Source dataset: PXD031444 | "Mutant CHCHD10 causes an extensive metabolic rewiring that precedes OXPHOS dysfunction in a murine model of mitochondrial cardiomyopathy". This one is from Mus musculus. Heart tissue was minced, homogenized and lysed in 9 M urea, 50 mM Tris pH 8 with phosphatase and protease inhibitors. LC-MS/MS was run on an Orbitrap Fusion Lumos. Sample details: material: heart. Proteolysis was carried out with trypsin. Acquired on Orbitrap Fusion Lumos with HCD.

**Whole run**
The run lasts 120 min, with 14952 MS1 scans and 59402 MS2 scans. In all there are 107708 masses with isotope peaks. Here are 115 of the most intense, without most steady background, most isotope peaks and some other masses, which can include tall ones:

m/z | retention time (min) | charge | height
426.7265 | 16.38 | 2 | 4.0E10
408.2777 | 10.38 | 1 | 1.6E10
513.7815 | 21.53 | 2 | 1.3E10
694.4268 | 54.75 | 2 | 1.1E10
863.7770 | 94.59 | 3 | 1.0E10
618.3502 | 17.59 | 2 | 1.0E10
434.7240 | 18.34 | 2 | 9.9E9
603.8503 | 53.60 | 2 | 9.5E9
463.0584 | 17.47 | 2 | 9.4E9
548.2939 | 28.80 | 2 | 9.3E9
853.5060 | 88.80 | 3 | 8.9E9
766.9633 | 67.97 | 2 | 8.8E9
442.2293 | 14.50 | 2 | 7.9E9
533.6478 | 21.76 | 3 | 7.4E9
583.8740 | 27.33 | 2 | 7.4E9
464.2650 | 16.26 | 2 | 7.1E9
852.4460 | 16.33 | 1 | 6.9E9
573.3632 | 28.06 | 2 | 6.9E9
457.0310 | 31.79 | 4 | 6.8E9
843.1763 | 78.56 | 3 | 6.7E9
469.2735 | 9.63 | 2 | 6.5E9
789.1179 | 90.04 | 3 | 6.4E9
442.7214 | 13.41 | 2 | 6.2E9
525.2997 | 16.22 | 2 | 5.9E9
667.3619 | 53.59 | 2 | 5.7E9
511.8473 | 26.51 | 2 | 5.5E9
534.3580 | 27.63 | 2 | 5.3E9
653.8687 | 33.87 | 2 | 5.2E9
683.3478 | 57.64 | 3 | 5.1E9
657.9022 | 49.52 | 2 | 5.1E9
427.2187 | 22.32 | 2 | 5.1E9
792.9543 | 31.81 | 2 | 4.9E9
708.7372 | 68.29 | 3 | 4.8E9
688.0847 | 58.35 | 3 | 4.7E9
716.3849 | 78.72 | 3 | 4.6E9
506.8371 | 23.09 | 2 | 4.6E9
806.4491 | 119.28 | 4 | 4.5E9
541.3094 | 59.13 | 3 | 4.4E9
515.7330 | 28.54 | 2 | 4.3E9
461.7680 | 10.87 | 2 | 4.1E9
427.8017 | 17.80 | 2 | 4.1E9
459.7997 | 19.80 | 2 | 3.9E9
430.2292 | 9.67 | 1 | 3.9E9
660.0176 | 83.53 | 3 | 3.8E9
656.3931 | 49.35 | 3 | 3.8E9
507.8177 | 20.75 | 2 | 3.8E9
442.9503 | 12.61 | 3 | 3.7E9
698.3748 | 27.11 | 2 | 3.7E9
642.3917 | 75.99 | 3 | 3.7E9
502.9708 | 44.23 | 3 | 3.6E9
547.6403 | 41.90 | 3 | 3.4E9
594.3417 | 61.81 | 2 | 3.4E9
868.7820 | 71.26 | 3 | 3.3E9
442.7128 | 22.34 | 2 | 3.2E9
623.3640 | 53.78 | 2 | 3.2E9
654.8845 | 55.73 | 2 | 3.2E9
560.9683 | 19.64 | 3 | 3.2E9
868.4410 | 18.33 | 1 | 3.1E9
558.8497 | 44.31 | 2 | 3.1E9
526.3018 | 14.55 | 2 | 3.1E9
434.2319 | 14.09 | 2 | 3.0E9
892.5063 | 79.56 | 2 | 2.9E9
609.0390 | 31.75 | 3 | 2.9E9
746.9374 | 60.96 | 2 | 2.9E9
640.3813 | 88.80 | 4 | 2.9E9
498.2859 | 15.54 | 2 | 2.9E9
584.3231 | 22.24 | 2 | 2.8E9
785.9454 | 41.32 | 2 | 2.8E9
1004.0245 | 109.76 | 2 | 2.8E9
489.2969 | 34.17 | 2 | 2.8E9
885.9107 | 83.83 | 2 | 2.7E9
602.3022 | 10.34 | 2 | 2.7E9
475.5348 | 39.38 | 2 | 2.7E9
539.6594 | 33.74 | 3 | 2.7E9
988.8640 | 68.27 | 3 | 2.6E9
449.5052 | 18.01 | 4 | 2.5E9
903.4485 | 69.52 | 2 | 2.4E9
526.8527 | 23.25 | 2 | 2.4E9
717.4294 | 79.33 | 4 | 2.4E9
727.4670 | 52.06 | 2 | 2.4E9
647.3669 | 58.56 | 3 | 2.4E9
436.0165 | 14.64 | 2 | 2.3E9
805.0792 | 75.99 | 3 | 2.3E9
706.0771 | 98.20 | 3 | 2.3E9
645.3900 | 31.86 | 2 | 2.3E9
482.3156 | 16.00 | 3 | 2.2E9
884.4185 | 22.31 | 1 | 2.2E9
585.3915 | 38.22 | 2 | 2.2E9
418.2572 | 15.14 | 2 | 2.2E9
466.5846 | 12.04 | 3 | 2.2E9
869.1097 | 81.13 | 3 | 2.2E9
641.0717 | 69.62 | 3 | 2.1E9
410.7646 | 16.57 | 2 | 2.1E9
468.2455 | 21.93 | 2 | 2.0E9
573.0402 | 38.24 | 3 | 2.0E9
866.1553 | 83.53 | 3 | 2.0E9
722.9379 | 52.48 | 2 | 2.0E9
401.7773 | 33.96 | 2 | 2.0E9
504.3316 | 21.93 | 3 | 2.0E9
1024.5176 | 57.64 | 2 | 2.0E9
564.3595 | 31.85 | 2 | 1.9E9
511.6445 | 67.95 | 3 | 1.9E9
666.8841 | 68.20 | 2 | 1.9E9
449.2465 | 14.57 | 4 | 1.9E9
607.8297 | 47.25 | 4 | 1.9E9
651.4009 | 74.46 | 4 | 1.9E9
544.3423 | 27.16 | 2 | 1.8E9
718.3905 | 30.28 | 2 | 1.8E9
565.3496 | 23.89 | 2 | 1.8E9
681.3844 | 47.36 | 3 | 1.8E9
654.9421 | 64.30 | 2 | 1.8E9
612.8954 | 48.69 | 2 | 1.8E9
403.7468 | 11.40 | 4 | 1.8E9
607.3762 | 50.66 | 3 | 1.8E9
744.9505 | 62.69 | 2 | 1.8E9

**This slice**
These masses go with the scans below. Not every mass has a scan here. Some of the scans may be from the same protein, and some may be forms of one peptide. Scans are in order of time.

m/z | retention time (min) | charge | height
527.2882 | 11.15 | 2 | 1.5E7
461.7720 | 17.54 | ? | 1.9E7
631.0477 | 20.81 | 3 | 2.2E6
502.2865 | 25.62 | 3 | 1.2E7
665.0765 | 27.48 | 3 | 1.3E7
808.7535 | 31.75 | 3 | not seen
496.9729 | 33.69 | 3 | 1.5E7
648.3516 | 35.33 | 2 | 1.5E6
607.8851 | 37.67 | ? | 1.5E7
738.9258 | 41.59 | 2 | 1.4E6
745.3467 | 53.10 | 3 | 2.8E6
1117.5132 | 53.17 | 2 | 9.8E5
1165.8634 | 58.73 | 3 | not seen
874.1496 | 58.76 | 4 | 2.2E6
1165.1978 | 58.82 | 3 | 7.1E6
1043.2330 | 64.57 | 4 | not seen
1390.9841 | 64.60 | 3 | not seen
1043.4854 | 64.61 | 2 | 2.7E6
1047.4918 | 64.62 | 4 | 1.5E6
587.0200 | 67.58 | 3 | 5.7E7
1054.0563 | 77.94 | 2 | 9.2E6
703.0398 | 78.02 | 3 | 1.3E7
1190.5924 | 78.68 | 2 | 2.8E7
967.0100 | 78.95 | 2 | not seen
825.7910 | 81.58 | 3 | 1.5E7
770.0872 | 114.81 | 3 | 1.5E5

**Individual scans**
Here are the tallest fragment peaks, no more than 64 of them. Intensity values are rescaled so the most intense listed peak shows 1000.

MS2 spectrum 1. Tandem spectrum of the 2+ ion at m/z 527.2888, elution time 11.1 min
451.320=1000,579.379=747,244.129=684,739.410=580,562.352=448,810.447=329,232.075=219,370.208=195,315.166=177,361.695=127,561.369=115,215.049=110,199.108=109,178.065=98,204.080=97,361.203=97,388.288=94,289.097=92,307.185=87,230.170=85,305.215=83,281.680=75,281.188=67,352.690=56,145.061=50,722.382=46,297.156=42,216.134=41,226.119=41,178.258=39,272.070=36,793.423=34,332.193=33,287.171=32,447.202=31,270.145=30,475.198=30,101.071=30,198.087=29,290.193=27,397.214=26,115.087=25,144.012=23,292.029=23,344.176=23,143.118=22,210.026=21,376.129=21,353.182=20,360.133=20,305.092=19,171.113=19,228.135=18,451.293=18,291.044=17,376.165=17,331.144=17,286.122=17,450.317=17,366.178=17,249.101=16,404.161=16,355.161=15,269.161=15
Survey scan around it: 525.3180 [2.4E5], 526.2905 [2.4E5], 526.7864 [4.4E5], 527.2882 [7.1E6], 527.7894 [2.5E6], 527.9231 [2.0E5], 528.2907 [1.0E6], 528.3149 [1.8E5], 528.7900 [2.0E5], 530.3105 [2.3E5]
Rank 1: SGVAC(cam)QK(tmtpro)
How sure: confident, 98%
Assigned peaks:
451.320	y1
579.379	y2
244.129	b3
739.410	y3
562.352	y2-NH3
810.447	y4
232.075	int AC(cam)
315.166	b4
561.369	y2-H2O
204.080	int AC(cam)-CO
289.097	int C(cam)Q
305.215	intact tag
145.061	b2
722.382	y3-NH3
297.156	b4-H2O
216.134	a3
226.119	b3-H2O
793.423	y4-NH3
287.171	a4
447.202	a5
475.198	b5
101.071	imm Q
397.214	y4-NH3^2+
143.118	int VA-CO
360.133	int AC(cam)Q
171.113	int VA
228.135	int GVA
331.144	int VAC(cam)

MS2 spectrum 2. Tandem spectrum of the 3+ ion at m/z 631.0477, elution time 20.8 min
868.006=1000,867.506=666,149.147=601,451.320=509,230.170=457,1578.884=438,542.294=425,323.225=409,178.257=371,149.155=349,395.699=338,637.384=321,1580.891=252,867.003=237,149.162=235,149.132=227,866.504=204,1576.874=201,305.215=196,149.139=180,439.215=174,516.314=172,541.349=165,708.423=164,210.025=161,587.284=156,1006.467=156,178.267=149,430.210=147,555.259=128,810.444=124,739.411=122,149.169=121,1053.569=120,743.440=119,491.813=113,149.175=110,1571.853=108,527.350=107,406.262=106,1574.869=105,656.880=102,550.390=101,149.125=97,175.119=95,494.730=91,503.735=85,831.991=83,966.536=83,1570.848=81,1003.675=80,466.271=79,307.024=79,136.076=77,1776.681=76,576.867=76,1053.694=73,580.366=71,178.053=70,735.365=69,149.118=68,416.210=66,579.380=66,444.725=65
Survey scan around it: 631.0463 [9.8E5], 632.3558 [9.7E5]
Relative to scan 1, this peptide measures about 837.56 Da heavier. Shared peaks include scan 1's y1, y2, y3 and y4.
Rank 1: (tmtpro)-TK(tmtpro)SGVAC(cam)QK(tmtpro)
How sure: fairly confident, 90%
Assigned peaks:
451.320	y1
305.215	intact tag
541.349	b5^2+
810.444	y4
739.411	y3
1053.569	y7
743.440	y8^2+
491.813	b4^2+
406.262	b1
656.880	b7^2+
966.536	y6
576.867	b6^2+
579.380	y2

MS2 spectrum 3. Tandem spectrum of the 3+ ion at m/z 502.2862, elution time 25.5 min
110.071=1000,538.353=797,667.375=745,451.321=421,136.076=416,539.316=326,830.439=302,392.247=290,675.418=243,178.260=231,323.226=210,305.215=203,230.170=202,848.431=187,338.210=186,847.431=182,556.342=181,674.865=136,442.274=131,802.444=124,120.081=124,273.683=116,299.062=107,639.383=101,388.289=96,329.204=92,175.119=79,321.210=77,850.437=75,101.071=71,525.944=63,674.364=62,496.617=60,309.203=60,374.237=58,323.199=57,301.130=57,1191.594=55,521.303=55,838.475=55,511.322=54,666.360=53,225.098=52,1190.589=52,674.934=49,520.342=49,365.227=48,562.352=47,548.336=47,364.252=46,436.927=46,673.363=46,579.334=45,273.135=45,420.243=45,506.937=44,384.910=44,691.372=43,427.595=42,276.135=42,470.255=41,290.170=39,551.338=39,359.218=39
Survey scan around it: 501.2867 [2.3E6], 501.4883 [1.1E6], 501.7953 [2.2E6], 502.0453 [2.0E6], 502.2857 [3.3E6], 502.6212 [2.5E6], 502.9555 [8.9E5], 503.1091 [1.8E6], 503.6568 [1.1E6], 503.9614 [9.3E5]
Rank 1: (tmtpro)-SFQYHSK(tmtpro)
How sure: confident, 99%
Assigned peaks:
110.071	imm H
538.353	y2
667.375	b3
451.321	y1
136.076	imm Y
539.316	b2
830.439	b4
392.247	b1
675.418	y3
305.215	intact tag
338.210	y3^2+
802.444	a4
120.081	imm F
639.383	a3
329.204	y3-H2O^2+
101.071	imm Q
301.130	int YH
521.303	b2-H2O
838.475	y4
511.322	a2
225.098	int HS
520.342	y2-H2O
364.252	a1
273.135	int YH-CO
276.135	int FQ

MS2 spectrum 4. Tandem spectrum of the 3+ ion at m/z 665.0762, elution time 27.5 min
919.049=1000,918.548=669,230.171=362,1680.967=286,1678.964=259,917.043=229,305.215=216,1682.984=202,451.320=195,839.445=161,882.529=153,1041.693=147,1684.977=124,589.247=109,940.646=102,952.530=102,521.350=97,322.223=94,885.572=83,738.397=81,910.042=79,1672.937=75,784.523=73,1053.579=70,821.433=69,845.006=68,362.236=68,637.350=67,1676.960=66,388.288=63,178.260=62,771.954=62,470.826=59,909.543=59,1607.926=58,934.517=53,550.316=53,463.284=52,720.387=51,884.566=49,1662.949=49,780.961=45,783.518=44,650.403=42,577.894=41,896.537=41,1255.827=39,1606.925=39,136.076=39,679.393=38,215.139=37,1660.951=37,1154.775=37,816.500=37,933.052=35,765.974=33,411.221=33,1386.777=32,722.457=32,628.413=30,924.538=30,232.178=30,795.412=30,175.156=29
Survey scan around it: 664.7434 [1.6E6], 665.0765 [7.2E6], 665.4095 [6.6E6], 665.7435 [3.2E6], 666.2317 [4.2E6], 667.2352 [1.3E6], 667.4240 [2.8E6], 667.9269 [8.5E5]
Rank 1: (tmtpro)-GTSSTTITGK(tmtpro)K(tmtpro)
How sure: confident, 99%
Assigned peaks:
305.215	intact tag
451.320	y1
839.445	b6
1041.693	y4
940.646	y3
952.530	b7
521.350	y4^2+
738.397	b5
1053.579	b8
821.433	b6-H2O
362.236	b1
637.350	b4
771.954	b10^2+
470.826	y3^2+
934.517	b7-H2O
550.316	b3
463.284	b2
720.387	b5-H2O
577.894	y5^2+
1255.827	y6
1154.775	y5
816.500	y10^2+
765.974	y9^2+
722.457	y8^2+
628.413	y6^2+
924.538	a7

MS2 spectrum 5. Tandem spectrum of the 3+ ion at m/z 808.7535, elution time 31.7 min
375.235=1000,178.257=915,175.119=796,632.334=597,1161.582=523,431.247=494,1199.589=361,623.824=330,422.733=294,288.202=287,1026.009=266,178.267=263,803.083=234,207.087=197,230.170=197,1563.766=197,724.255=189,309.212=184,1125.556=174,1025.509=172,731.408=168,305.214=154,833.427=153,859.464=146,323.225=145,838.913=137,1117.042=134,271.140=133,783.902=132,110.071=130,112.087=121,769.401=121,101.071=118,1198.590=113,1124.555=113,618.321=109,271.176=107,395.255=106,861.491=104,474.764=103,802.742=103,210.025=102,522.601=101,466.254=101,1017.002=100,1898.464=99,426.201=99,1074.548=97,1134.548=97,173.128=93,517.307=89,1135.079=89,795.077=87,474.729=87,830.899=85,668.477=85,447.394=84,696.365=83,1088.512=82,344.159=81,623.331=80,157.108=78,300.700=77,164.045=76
Rank 1: (tmtpro)-RREDSLSDSSQQLQDSLR
How sure: confident, 99%
Assigned peaks:
375.235	y3
175.119	y1
632.334	b8^2+
1161.582	y10
431.247	b4^2+
623.824	b8-NH3^2+
422.733	b4-NH3^2+
288.202	y2
1026.009	b15^2+ 13C
803.083	p-NH3^3+
1563.766	y14
309.212	b2^2+
1125.556	b17^2+
1025.509	b15^2+
731.408	y6
305.214	intact tag
859.464	y7
838.913	b12-NH3^2+
1117.042	b17-NH3^2+
112.087	imm R-NH3
101.071	imm Q
618.321	y5
271.176	y2-NH3
861.491	b4
474.764	b5^2+
802.742	p-H2O^3+
466.254	b5-NH3^2+
1017.002	b15-NH3^2+
1074.548	y9
830.899	y15-H2O^2+
344.159	int SQQ
623.331	b8-H2O^2+
157.108	y1-H2O
300.700	b2-NH3^2+

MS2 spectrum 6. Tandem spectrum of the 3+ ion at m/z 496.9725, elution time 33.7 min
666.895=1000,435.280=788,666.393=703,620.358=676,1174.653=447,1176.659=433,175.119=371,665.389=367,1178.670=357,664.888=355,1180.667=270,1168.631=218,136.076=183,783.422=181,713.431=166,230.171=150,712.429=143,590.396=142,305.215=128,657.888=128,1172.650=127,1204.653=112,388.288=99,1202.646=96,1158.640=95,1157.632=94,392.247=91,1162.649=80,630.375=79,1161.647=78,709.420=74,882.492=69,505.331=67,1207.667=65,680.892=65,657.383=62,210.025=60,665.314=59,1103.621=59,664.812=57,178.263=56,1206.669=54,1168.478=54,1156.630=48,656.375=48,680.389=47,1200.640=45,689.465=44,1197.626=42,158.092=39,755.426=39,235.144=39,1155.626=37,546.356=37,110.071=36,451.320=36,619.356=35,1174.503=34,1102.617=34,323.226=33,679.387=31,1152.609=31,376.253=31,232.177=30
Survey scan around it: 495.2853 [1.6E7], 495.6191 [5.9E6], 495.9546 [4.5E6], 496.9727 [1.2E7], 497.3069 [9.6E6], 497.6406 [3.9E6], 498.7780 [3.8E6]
Rank 1: (tmtpro)-SLDYVK(tmtpro)R
How sure: confident, 99%
Assigned peaks:
435.280	y4^2+
620.358	b3
175.119	y1
136.076	imm Y
783.422	b4
590.396	y2-NH3
305.215	intact tag
392.247	b1
882.492	b5
505.331	b2
689.465	y3-NH3
158.092	y1-NH3
755.426	a4

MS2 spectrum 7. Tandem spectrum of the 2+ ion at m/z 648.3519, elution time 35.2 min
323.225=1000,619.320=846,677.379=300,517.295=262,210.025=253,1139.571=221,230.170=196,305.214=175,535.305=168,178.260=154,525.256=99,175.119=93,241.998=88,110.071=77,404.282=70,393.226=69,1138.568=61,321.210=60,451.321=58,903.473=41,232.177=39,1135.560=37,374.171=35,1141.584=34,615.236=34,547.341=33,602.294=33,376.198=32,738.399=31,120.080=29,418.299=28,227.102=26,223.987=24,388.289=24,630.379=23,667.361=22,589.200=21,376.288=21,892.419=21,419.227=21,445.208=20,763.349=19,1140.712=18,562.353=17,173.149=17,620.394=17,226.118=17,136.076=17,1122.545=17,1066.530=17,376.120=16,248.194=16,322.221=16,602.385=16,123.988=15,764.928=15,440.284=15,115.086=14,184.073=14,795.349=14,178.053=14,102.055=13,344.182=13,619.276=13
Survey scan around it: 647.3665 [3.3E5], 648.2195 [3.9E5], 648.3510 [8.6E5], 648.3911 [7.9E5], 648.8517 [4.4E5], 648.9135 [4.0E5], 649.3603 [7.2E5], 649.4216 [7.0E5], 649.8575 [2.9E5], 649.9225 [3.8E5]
Rank 1: (tmtpro)-VSADPEFAR
How sure: fairly confident, 90%
Assigned peaks:
619.320	y5
677.379	b4
305.214	intact tag
175.119	y1
404.282	b1
393.226	y3
903.473	b6
374.171	int PEF
602.294	y5-NH3
376.198	y3-NH3
120.080	imm F
376.288	a1
892.419	y8
445.208	int PEFA
562.353	b3
102.055	imm E

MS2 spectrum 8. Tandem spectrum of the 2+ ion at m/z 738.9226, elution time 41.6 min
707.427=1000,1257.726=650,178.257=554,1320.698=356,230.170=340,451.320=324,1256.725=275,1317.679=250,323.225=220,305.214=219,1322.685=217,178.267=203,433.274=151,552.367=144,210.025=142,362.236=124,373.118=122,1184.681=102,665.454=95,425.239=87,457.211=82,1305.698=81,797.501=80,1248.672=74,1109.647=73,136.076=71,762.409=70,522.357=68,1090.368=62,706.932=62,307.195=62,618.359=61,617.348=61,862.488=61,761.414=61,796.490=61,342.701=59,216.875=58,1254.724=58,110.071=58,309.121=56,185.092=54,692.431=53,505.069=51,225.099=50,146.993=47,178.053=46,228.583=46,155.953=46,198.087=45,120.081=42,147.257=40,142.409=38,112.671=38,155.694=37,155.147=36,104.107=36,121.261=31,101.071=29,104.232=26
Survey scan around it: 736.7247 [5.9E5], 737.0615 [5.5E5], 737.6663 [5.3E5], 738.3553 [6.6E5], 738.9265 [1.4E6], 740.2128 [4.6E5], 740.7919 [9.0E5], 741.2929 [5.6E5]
Rank 1: (tmtpro)-GAM(ox)TMLTK(tmtpro)
How sure: fairly confident, 85%
Also possible: (tmtpro)-GAMTM(ox)LTK(tmtpro) (doubtful, 5%)
The fragments leave the site open.
Assigned peaks for the first candidate:
451.320	y1
305.214	intact tag
433.274	b2
552.367	y2
362.236	b1
665.454	y3
796.490	y4

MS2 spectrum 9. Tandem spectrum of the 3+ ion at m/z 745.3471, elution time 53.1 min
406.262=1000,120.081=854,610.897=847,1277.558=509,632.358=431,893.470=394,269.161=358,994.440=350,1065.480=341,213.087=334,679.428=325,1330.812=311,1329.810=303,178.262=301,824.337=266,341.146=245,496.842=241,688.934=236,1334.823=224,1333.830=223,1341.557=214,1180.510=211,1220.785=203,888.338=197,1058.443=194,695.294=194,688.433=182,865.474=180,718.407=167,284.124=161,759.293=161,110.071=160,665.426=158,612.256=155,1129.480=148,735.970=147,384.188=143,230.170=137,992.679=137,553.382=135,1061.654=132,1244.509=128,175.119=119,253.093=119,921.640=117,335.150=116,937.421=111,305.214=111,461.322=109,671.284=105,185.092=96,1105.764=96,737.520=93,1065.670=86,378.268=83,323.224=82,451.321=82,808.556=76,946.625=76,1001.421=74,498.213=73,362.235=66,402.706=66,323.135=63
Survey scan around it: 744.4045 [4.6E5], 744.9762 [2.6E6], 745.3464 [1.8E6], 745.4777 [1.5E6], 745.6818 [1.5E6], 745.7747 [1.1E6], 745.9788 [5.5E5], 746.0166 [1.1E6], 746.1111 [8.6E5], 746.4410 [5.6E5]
Rank 1: (tmtpro)-TPENFPDAGLEM(ox)NYC(cam)R
How sure: confident, 99%
Assigned peaks:
406.262	b1
120.081	imm F
1277.558	y11-CH4SO
632.358	b3
893.470	b5
994.440	y8-CH4SO
1065.480	y9-CH4SO
824.337	y6-CH4SO
341.146	int PEN
1341.557	y11
1180.510	y10-CH4SO
888.338	y6
1058.443	y8
695.294	y5-CH4SO
865.474	a5
284.124	int PDA
759.293	y5
612.256	y4
1129.480	y9
1244.509	y10
175.119	y1
335.150	y2
937.421	y7-CH4SO
305.214	intact tag
671.284	y11^2+
378.268	a1
1001.421	y7
498.213	y3
323.135	int PEN-H2O

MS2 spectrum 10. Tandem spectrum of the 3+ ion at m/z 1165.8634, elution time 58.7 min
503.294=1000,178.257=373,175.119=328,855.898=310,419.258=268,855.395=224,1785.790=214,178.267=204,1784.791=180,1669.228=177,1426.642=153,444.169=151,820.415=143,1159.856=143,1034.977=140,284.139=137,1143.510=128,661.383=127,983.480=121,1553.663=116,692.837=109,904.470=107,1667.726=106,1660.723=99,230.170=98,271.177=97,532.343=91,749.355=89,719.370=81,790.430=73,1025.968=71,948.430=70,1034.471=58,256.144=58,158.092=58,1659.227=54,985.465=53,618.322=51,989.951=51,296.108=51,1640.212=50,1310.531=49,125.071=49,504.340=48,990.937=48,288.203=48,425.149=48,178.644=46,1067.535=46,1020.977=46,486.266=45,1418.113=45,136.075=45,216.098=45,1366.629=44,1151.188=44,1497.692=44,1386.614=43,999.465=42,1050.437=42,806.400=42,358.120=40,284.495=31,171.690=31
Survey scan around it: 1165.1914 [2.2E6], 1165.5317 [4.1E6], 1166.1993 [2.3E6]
Rank 1: (tmtpro)-NLEENYC(cam)RNPDGETAPWC(cam)YTTDSQLR picked at isotope +2
How sure: confident, 98%
Assigned peaks:
503.294	y4
175.119	y1
855.898	b11^2+ 13C
419.258	b1
855.395	b11^2+
1785.790	y15 13C
1784.791	y15
1426.642	y11
444.169	int PWC(cam)
820.415	y7
1034.977	b15^2+ 13C
284.139	int PW
1143.510	y9
661.383	b3
983.480	y8
904.470	b5
271.177	y2-NH3
532.343	b2
749.355	b9^2+
719.370	y6
790.430	b4
1025.968	b15-NH3^2+
948.430	b13^2+
1034.471	b15^2+
256.144	int PW-CO
158.092	y1-NH3
618.322	y5
989.951	b14-H2O^2+
288.203	y2
425.149	int C(cam)YT
1067.535	b6
486.266	y4-NH3
136.075	imm Y
216.098	int SQ
1366.629	b8-NH3

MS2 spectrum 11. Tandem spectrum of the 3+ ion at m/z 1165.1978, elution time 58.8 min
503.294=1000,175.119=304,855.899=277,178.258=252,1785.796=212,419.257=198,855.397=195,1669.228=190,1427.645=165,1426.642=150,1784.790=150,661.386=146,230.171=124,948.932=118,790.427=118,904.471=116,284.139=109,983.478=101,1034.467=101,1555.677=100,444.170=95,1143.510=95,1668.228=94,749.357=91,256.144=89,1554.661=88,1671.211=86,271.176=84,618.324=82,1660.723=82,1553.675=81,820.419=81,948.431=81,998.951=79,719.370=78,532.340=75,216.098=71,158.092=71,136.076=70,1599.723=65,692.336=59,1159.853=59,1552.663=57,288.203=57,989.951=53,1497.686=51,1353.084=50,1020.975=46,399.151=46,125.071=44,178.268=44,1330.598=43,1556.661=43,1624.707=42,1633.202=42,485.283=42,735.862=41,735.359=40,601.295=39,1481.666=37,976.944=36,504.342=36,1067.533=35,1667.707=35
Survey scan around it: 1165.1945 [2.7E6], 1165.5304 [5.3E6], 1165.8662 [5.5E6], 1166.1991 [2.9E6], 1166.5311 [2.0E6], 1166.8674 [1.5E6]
Rank 1: (tmtpro)-NLEENYC(cam)RNPDGETAPWC(cam)YTTDSQLR
How sure: confident, 99%
Assigned peaks:
503.294	y4
175.119	y1
855.899	b11^2+ 13C
1785.796	y15 13C
419.257	b1
855.397	b11^2+
1427.645	y11 13C
1426.642	y11
1784.790	y15
661.386	b3
948.932	b13^2+ 13C
790.427	b4
904.471	b5
284.139	int PW
983.478	y8
1034.467	b15^2+
444.170	int PWC(cam)
1143.510	y9
749.357	b9^2+
256.144	int PW-CO
271.176	y2-NH3
618.324	y5
820.419	y7
948.431	b13^2+
998.951	b14^2+
719.370	y6
532.340	b2
216.098	int SQ
158.092	y1-NH3
136.076	imm Y
692.336	b8^2+
288.203	y2
989.951	b14-H2O^2+
399.151	int PDGE
485.283	y4-H2O
601.295	y5-NH3
504.342	a2
1067.533	b6

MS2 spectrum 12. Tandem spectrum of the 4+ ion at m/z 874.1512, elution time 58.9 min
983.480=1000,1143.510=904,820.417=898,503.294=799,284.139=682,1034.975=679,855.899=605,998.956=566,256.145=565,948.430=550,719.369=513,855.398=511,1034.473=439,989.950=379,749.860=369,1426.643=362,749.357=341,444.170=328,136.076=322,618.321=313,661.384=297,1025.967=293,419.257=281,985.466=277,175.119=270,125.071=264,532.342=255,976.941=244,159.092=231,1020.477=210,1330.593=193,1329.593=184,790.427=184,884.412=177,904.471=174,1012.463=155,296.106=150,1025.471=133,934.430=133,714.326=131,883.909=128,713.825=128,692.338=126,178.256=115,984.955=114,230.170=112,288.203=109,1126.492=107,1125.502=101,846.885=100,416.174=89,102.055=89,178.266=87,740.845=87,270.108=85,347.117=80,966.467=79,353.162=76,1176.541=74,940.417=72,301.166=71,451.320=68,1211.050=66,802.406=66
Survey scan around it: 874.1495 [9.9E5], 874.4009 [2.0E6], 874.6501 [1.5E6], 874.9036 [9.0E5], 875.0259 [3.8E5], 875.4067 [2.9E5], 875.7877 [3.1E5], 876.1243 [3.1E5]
The same neutral mass as scan 11, in a different charge state and at about the same time. The peaks in common include that scan's y2, y4, y5, y6, y7, y8, y9 and y11.
Rank 1: (tmtpro)-NLEENYC(cam)RNPDGETAPWC(cam)YTTDSQLR
How sure: confident, 99%
Assigned peaks:
983.480	y8
1143.510	y9
820.417	y7
503.294	y4
284.139	int PW
1034.975	b15^2+ 13C
855.899	b11^2+ 13C
998.956	b14^2+
256.145	int PW-CO
948.430	b13^2+
719.369	y6
855.398	b11^2+
1034.473	b15^2+
989.950	b14-H2O^2+
749.860	b9^2+ 13C
1426.643	y11
749.357	b9^2+
444.170	int PWC(cam)
136.076	imm Y
618.321	y5
661.384	b3
1025.967	b15-NH3^2+
419.257	b1
175.119	y1
532.342	b2
159.092	imm W
1330.593	y10 13C
1329.593	y10
790.427	b4
884.412	b12^2+ 13C
904.471	b5
1025.471	b15-H2O^2+
714.326	y11^2+ 13C
883.909	b12^2+
713.825	y11^2+
692.338	b8^2+
288.203	y2
1126.492	y9-NH3
1125.502	y9-H2O
846.885	b11-NH3^2+
102.055	imm E
740.845	b9-NH3^2+
270.108	int PDG
347.117	int WC(cam)
802.406	y7-H2O

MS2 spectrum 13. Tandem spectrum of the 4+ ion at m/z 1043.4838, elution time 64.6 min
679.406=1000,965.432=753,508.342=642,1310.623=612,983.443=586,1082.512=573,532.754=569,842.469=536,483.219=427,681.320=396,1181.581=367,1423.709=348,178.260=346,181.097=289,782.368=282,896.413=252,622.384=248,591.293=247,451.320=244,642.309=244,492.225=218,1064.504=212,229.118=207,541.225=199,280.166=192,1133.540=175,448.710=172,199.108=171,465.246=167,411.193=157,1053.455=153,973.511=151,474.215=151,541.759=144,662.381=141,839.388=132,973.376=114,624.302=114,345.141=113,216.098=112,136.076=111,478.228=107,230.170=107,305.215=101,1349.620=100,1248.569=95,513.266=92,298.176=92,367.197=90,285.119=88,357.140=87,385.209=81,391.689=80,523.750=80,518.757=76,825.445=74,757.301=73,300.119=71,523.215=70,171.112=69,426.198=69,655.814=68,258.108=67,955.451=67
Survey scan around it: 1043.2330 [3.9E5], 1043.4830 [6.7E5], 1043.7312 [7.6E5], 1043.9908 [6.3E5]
Rank 1: (tmtpro)-C(cam)SETGGSVVELPTVSQEPSGPSDSETDC(cam)MYGNGK(tmtpro) picked at isotope +1
How sure: fairly confident, 95%
Assigned peaks:
679.406	y4
965.432	b7-H2O
508.342	y2
1310.623	b10
983.443	b7
1082.512	b8
842.469	y5
681.320	b3
1181.581	b9
1423.709	b11
181.097	int PT-H2O
782.368	b4
896.413	b6
622.384	y3
451.320	y1
642.309	int PTVSQE
1064.504	b8-H2O
229.118	int VE
541.225	int PSGPSD
280.166	int PTV-H2O
1133.540	y7
199.108	int PT
465.246	b1
1053.455	y17^2+
973.511	y6
662.381	y4-NH3
839.388	b5
345.141	int SQE
216.098	int SQ
136.076	imm Y
305.215	intact tag
1349.620	y9
1248.569	y8
513.266	int PTVSQ
298.176	int PTV
357.140	int GPSD
385.209	int PTVS
825.445	y5-NH3
300.119	int PSD
171.112	int PT-CO
426.198	int PSGPS
258.108	int QE
955.451	a7

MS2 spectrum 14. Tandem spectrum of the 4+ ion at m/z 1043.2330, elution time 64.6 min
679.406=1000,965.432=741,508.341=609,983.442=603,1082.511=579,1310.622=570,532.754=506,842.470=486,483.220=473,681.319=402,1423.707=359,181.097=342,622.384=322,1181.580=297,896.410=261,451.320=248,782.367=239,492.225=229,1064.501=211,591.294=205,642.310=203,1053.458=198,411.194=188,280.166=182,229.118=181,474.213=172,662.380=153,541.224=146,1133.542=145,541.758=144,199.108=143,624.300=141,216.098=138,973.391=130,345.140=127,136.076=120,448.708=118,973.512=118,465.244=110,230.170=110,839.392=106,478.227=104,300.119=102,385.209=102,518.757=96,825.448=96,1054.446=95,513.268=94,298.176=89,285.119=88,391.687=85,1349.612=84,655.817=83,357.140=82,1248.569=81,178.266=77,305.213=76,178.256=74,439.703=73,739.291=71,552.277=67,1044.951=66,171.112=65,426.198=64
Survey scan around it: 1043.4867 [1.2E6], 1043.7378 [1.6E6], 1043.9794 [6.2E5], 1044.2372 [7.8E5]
Rank 1: (tmtpro)-C(cam)SETGGSVVELPTVSQEPSGPSDSETDC(cam)MYGNGK(tmtpro)
How sure: confident, 99%
Assigned peaks:
679.406	y4
965.432	b7-H2O
508.341	y2
983.442	b7
1082.511	b8
1310.622	b10
842.470	y5
681.319	b3
1423.707	b11
181.097	int PT-H2O
622.384	y3
1181.580	b9
896.410	b6
451.320	y1
782.367	b4
1064.501	b8-H2O
642.310	int PTVSQE
1053.458	y17^2+
280.166	int PTV-H2O
229.118	int VE
662.380	y4-NH3
541.224	int PSGPSD
1133.542	y7
199.108	int PT
216.098	int SQ
345.140	int SQE
136.076	imm Y
973.512	y6
465.244	b1
839.392	b5
300.119	int PSD
385.209	int PTVS
825.448	y5-NH3
513.268	int PTVSQ
298.176	int PTV
1349.612	y9
357.140	int GPSD
1248.569	y8
305.213	intact tag
552.277	b2
1044.951	y17-NH3^2+
171.112	int PT-CO
426.198	int PSGPS

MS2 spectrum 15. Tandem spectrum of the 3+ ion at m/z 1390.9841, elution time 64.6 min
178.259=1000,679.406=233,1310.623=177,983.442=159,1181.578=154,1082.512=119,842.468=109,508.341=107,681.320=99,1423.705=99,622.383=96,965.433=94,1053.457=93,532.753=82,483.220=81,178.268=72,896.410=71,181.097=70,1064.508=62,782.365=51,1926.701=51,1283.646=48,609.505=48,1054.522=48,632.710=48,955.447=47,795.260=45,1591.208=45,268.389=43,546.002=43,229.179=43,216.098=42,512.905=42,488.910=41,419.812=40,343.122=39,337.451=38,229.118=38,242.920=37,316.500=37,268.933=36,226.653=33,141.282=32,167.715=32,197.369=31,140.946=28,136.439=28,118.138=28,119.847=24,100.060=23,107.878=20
Rank 1: (tmtpro)-C(cam)SETGGSVVELPTVSQEPSGPSDSETDC(cam)MYGNGK(tmtpro) picked at isotope +1
How sure: fairly confident, 90%
Assigned peaks:
679.406	y4
1310.623	b10
983.442	b7
1181.578	b9
1082.512	b8
842.468	y5
508.341	y2
681.320	b3
1423.705	b11
622.383	y3
965.433	b7-H2O
1053.457	y17^2+
896.410	b6
1064.508	b8-H2O
782.365	b4
1054.522	a8
955.447	a7
216.098	int SQ
229.118	int VE

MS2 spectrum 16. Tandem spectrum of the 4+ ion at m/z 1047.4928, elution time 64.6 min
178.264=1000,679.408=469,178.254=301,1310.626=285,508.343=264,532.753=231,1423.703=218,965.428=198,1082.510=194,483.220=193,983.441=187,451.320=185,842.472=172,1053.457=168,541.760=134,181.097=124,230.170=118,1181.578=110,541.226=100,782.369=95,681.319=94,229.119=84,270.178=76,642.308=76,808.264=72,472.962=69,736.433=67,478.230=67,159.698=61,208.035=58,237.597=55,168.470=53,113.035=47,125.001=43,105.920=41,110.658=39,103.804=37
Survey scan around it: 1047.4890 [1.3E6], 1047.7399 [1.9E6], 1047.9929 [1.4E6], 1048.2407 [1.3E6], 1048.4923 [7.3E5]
Rank 1: (tmtpro)-C(cam)SETGGSVVELP(ox)TVSQEPSGPSDSETDC(cam)MYGNGK(tmtpro) picked at isotope +1
How sure: tentative, 50%
Also possible: (tmtpro)-C(cam)SETGGSVVELPTVSQEPSGPSDSETDC(cam)M(ox)YGNGK(tmtpro) picked at isotope +1 (doubtful, 25%); (tmtpro)-C(cam)SETGGSVVELPTVSQEP(ox)SGPSDSETDC(cam)MYGNGK(tmtpro) picked at isotope +1 (doubtful, 5%); (tmtpro)-C(cam)SETGGSVVELPTVSQEPSGP(ox)SDSETDC(cam)MYGNGK(tmtpro) picked at isotope +1 (doubtful, 5%)
The fragments leave the site open.
Assigned peaks for the first candidate:
679.408	y4
1310.626	b10
508.343	y2
1423.703	b11
965.428	b7-H2O
1082.510	b8
983.441	b7
451.320	y1
842.472	y5
1053.457	y17^2+
1181.578	b9
541.226	int PSGPSD
782.369	b4
681.319	b3
229.119	int VE

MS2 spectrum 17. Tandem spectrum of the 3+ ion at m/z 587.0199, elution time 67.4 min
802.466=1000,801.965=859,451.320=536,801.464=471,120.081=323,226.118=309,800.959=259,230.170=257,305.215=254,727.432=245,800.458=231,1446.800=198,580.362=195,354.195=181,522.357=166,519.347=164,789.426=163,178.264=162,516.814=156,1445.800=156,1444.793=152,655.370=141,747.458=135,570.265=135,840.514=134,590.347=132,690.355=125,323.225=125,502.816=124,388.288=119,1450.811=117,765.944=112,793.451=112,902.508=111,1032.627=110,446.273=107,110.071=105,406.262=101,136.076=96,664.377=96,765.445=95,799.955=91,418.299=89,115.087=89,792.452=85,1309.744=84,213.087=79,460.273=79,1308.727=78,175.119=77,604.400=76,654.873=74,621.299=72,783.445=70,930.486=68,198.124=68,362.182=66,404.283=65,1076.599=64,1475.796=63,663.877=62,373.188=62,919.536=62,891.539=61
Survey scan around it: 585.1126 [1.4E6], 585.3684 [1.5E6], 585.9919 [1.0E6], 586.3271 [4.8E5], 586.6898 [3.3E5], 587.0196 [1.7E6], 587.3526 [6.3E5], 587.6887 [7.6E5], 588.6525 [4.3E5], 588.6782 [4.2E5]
Rank 1: (tmtpro)-MRDVILFEK(tmtpro)
How sure: confident, 99%
Assigned peaks:
451.320	y1
120.081	imm F
305.215	intact tag
727.432	y3
580.362	y2
354.195	b3^2+
789.426	b4-NH3
516.814	b6^2+
840.514	y4
590.347	b7^2+
690.355	b3-NH3
902.508	b5-NH3
1032.627	b6
460.273	b5^2+
1308.727	b8
654.873	b8^2+
919.536	b5
891.539	a5

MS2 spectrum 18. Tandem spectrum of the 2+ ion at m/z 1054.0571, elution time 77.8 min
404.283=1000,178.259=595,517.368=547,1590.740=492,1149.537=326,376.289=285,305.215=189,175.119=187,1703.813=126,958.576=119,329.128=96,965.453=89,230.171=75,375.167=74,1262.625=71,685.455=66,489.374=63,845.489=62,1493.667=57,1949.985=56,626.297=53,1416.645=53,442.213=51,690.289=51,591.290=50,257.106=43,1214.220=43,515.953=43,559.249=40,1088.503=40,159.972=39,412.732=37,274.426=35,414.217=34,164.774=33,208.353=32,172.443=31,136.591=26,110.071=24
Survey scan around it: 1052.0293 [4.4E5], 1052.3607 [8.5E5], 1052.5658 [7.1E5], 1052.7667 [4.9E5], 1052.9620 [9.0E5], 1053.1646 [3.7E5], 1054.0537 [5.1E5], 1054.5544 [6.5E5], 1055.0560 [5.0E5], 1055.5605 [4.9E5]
Rank 1: (tmtpro)-VIPAC(cam)LPSPNYMVADR
How sure: confident, 99%
Assigned peaks:
404.283	b1
517.368	b2
1590.740	y14
1149.537	y10
376.289	a1
305.215	intact tag
175.119	y1
1703.813	y15
958.576	b6
329.128	int PAC(cam)
965.453	y8
375.167	int PNY
1262.625	y11
685.455	b4
489.374	a2
845.489	b5
626.297	int PAC(cam)LPS
442.213	int IPAC(cam)
690.289	int PSPNYM
591.290	y5
559.249	int PSPNY

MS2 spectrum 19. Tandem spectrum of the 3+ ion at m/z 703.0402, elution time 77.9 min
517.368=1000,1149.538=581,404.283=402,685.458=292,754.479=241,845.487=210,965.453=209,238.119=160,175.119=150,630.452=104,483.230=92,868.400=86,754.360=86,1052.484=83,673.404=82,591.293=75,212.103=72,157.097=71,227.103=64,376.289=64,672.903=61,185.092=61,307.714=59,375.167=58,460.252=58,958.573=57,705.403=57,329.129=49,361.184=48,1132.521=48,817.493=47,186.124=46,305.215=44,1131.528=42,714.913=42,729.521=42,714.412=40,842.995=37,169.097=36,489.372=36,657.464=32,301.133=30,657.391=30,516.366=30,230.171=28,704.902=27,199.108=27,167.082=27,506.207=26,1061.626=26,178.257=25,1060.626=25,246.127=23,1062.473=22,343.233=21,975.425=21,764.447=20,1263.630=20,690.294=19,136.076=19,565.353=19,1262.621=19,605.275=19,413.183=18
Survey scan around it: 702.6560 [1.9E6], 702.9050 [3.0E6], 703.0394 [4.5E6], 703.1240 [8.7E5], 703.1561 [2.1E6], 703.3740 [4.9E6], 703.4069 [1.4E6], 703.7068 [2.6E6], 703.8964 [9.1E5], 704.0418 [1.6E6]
Same neutral mass as scan 18, in a different charge state and at about the same time. The peaks in common include that scan's b4, b5, b6, y1, y5, y8, y10 and y11.
Rank 1: (tmtpro)-VIPAC(cam)LPSPNYMVADR
How sure: confident, 99%
Assigned peaks:
517.368	b2
1149.538	y10
404.283	b1
685.458	b4
845.487	b5
965.453	y8
175.119	y1
483.230	y8^2+
868.400	y7
754.360	y6
1052.484	y9
591.293	y5
212.103	int PN
157.097	int PS-CO
376.289	a1
185.092	int PS
375.167	int PNY
460.252	y4
958.573	b6
329.129	int PAC(cam)
361.184	y3
1132.521	y10-NH3
817.493	a5
305.215	intact tag
1131.528	y10-H2O
169.097	int PA
489.372	a2
657.464	a4
167.082	int PS-H2O
506.207	int PNYM
1263.630	y11 13C
690.294	int PSPNYM
136.076	imm Y
1262.621	y11
605.275	int PNYMV

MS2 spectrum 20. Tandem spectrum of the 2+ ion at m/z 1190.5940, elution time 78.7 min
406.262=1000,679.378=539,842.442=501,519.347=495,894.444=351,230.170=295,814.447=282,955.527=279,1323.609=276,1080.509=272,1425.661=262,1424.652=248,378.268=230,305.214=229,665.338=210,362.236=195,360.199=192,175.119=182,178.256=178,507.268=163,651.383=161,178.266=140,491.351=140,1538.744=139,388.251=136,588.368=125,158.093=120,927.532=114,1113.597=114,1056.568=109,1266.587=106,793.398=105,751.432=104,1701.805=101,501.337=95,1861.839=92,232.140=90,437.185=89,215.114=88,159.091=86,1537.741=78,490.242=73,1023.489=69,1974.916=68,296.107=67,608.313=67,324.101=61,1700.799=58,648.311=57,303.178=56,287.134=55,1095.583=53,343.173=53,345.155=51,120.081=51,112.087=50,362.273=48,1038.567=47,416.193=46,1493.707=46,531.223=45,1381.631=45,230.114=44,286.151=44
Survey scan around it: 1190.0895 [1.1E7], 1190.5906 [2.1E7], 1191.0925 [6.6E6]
Rank 1: (tmtpro)-TIC(cam)YITGWGETQGTFGAGR picked at isotope +1
How sure: confident, 99%
Assigned peaks:
406.262	b1
679.378	b3
842.442	b4
519.347	b2
894.444	y9
814.447	a4
955.527	b5
1323.609	y13
1080.509	y11
1425.661	y14 13C
1424.652	y14
378.268	a1
305.214	intact tag
665.338	y7
360.199	y4
175.119	y1
507.268	y5
651.383	a3
491.351	a2
1538.744	y15 13C
158.093	y1-NH3
927.532	a5
1113.597	b7
1056.568	b6
1266.587	y12
793.398	y8
1701.805	y16 13C
501.337	b2-H2O
232.140	y2
437.185	int IC(cam)Y
215.114	y2-NH3
159.091	imm W
1537.741	y15
490.242	y5-NH3
1023.489	y10
296.107	int C(cam)Y-CO
608.313	y6
324.101	int C(cam)Y
1700.799	y16
648.311	y7-NH3
303.178	y3
287.134	int TQG
1095.583	b7-H2O
343.173	y4-NH3
345.155	int TGW
120.081	imm F
112.087	imm R-NH3
1038.567	b6-H2O
230.114	int TQ
286.151	y3-NH3

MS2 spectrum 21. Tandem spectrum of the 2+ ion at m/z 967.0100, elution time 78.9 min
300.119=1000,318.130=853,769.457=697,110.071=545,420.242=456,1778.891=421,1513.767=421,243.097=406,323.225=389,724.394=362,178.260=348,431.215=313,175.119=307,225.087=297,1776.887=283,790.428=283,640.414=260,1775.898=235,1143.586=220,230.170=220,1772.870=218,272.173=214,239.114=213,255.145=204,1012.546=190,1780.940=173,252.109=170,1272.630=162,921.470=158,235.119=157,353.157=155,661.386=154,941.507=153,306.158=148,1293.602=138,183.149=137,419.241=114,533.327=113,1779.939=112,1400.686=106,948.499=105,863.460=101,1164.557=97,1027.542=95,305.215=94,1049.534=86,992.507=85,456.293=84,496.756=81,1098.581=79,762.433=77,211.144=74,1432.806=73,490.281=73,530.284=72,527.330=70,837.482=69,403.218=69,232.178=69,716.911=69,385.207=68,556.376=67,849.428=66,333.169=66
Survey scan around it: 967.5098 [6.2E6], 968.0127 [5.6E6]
Rank 1: (tmtpro)-DLQEMAGDEIAALPR
How sure: confident, 99%
Assigned peaks:
769.457	y7
420.242	b1
1513.767	y14
175.119	y1
790.428	b4
640.414	y6
1143.586	y11
272.173	y2
255.145	y2-NH3
1012.546	y10
1272.630	y12
921.470	b5
661.386	b3
941.507	y9
1293.602	b9
533.327	b2
1400.686	y13
1164.557	b8
305.215	intact tag
1049.534	b7
992.507	b6
456.293	y4
762.433	a4
527.330	y5
385.207	int EIAA

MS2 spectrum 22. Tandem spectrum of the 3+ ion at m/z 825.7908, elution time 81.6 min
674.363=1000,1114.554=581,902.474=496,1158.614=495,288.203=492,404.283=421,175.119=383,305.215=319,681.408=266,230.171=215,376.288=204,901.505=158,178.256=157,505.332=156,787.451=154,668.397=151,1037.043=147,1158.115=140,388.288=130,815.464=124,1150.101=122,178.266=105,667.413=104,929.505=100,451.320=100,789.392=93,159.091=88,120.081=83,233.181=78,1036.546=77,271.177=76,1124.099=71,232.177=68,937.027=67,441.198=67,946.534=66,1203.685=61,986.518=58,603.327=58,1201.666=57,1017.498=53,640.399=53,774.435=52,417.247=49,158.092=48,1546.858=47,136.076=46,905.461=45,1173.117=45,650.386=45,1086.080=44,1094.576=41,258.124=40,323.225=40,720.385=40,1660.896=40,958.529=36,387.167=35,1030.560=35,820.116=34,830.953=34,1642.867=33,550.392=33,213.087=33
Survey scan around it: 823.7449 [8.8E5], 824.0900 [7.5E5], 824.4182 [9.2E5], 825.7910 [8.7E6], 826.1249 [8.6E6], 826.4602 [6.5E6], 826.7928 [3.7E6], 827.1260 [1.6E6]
Rank 1: (tmtpro)-VTYFNK(tmtpro)PDIDAWELR
How sure: confident, 99%
Assigned peaks:
674.363	y5
1114.554	y9
902.474	y7
288.203	y2
404.283	b1
175.119	y1
305.215	intact tag
681.408	b6^2+
376.288	a1
901.505	b10^2+
505.332	b2
787.451	b8^2+
668.397	b3
1037.043	y14^2+ 13C
815.464	b4
929.505	b5
789.392	y6
159.091	imm W
120.081	imm F
1036.546	y14^2+
271.177	y2-NH3
937.027	b11^2+
441.198	int PDID
603.327	y4
1017.498	y8
640.399	a3
417.247	y3
158.092	y1-NH3
1546.858	y10
136.076	imm Y
650.386	b3-H2O
1086.080	b13-NH3^2+
1094.576	b13^2+
258.124	int AW
1660.896	y11
387.167	int AWE
820.116	p-NH3^3+
830.953	y11^2+
213.087	int PD

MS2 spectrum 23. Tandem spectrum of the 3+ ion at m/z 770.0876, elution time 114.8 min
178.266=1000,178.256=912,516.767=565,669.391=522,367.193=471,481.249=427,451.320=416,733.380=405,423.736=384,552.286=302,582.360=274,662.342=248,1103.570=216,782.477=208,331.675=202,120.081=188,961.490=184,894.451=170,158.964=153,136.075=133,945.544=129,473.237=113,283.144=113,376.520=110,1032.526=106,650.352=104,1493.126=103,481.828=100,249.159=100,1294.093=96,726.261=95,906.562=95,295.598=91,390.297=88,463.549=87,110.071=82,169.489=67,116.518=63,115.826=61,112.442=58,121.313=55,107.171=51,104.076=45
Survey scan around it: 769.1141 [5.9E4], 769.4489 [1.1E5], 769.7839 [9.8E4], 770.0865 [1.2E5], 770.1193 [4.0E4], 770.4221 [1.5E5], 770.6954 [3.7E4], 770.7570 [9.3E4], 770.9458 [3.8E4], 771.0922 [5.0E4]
Rank 1: (tmtpro)-NNEALDAALFYLSMK(tmtpro)
How sure: confident, 99%
Assigned peaks:
669.391	y3
451.320	y1
733.380	b4
582.360	y2
662.342	b3
1103.570	b8
782.477	y4
120.081	imm F
961.490	b6
136.075	imm Y
945.544	y5
1032.526	b7

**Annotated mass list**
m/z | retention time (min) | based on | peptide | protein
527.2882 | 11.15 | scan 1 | SGVAC(cam)QK(tmtpro) | Plg
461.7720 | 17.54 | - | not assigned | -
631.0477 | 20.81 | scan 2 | (tmtpro)-TK(tmtpro)SGVAC(cam)QK(tmtpro) | Plg
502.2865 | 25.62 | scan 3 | (tmtpro)-SFQYHSK(tmtpro) | Plg
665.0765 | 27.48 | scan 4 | (tmtpro)-GTSSTTITGK(tmtpro)K(tmtpro) | Plg
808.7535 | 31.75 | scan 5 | (tmtpro)-RREDSLSDSSQQLQDSLR | Erc1
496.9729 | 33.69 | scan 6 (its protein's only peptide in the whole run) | (tmtpro)-SLDYVK(tmtpro)R | Lancl2 (rests on one peptide)
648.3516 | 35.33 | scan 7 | (tmtpro)-VSADPEFAR | Cbr2
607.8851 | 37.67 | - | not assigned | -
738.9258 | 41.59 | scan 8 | (tmtpro)-GAM(ox)TMLTK(tmtpro) (site uncertain) | Cbr2
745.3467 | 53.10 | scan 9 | (tmtpro)-TPENFPDAGLEM(ox)NYC(cam)R | Plg
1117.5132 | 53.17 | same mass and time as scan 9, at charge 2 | (tmtpro)-TPENFPDAGLEM(ox)NYC(cam)R | Plg
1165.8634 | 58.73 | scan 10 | (tmtpro)-NLEENYC(cam)RNPDGETAPWC(cam)YTTDSQLR picked at isotope +2 | Plg
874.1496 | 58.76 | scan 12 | (tmtpro)-NLEENYC(cam)RNPDGETAPWC(cam)YTTDSQLR | Plg
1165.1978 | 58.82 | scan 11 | (tmtpro)-NLEENYC(cam)RNPDGETAPWC(cam)YTTDSQLR | Plg
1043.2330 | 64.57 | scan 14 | (tmtpro)-C(cam)SETGGSVVELPTVSQEPSGPSDSETDC(cam)MYGNGK(tmtpro) | Plg
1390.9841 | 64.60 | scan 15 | (tmtpro)-C(cam)SETGGSVVELPTVSQEPSGPSDSETDC(cam)MYGNGK(tmtpro) picked at isotope +1 | Plg
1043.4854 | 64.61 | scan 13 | (tmtpro)-C(cam)SETGGSVVELPTVSQEPSGPSDSETDC(cam)MYGNGK(tmtpro) picked at isotope +1 | Plg
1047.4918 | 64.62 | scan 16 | (tmtpro)-C(cam)SETGGSVVELP(ox)TVSQEPSGPSDSETDC(cam)MYGNGK(tmtpro) picked at isotope +1 (site uncertain) | Plg
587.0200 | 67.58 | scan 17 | (tmtpro)-MRDVILFEK(tmtpro) | Plg
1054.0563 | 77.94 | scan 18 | (tmtpro)-VIPAC(cam)LPSPNYMVADR | Plg
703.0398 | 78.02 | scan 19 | (tmtpro)-VIPAC(cam)LPSPNYMVADR | Plg
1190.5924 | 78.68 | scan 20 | (tmtpro)-TIC(cam)YITGWGETQGTFGAGR picked at isotope +1 | Plg
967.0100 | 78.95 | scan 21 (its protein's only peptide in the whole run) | (tmtpro)-DLQEMAGDEIAALPR | Mrps14 (rests on one peptide)
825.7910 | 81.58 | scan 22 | (tmtpro)-VTYFNK(tmtpro)PDIDAWELR | Cox5a
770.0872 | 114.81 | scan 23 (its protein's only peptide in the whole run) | (tmtpro)-NNEALDAALFYLSMK(tmtpro) | Dmxl2 (rests on one peptide)

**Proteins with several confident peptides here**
- Scans 1, 2, 3, 4, 9, 10, 11, 12, 13, 14, 15, 16, 17, 18, 19 and 20: 10 peptides of Plasminogen (Plg, P20918). These scans cover residues 63-69, 88-96, 118-126, 318-343, 387-397, 412-427, 454-487 and 683-717 of its 812 residues.
- Scans 7 and 8: 2 peptides of Carbonyl reductase [NADPH] 2 (Cbr2, P08074). These scans cover residues 154-161 and 190-198 of its 244 residues.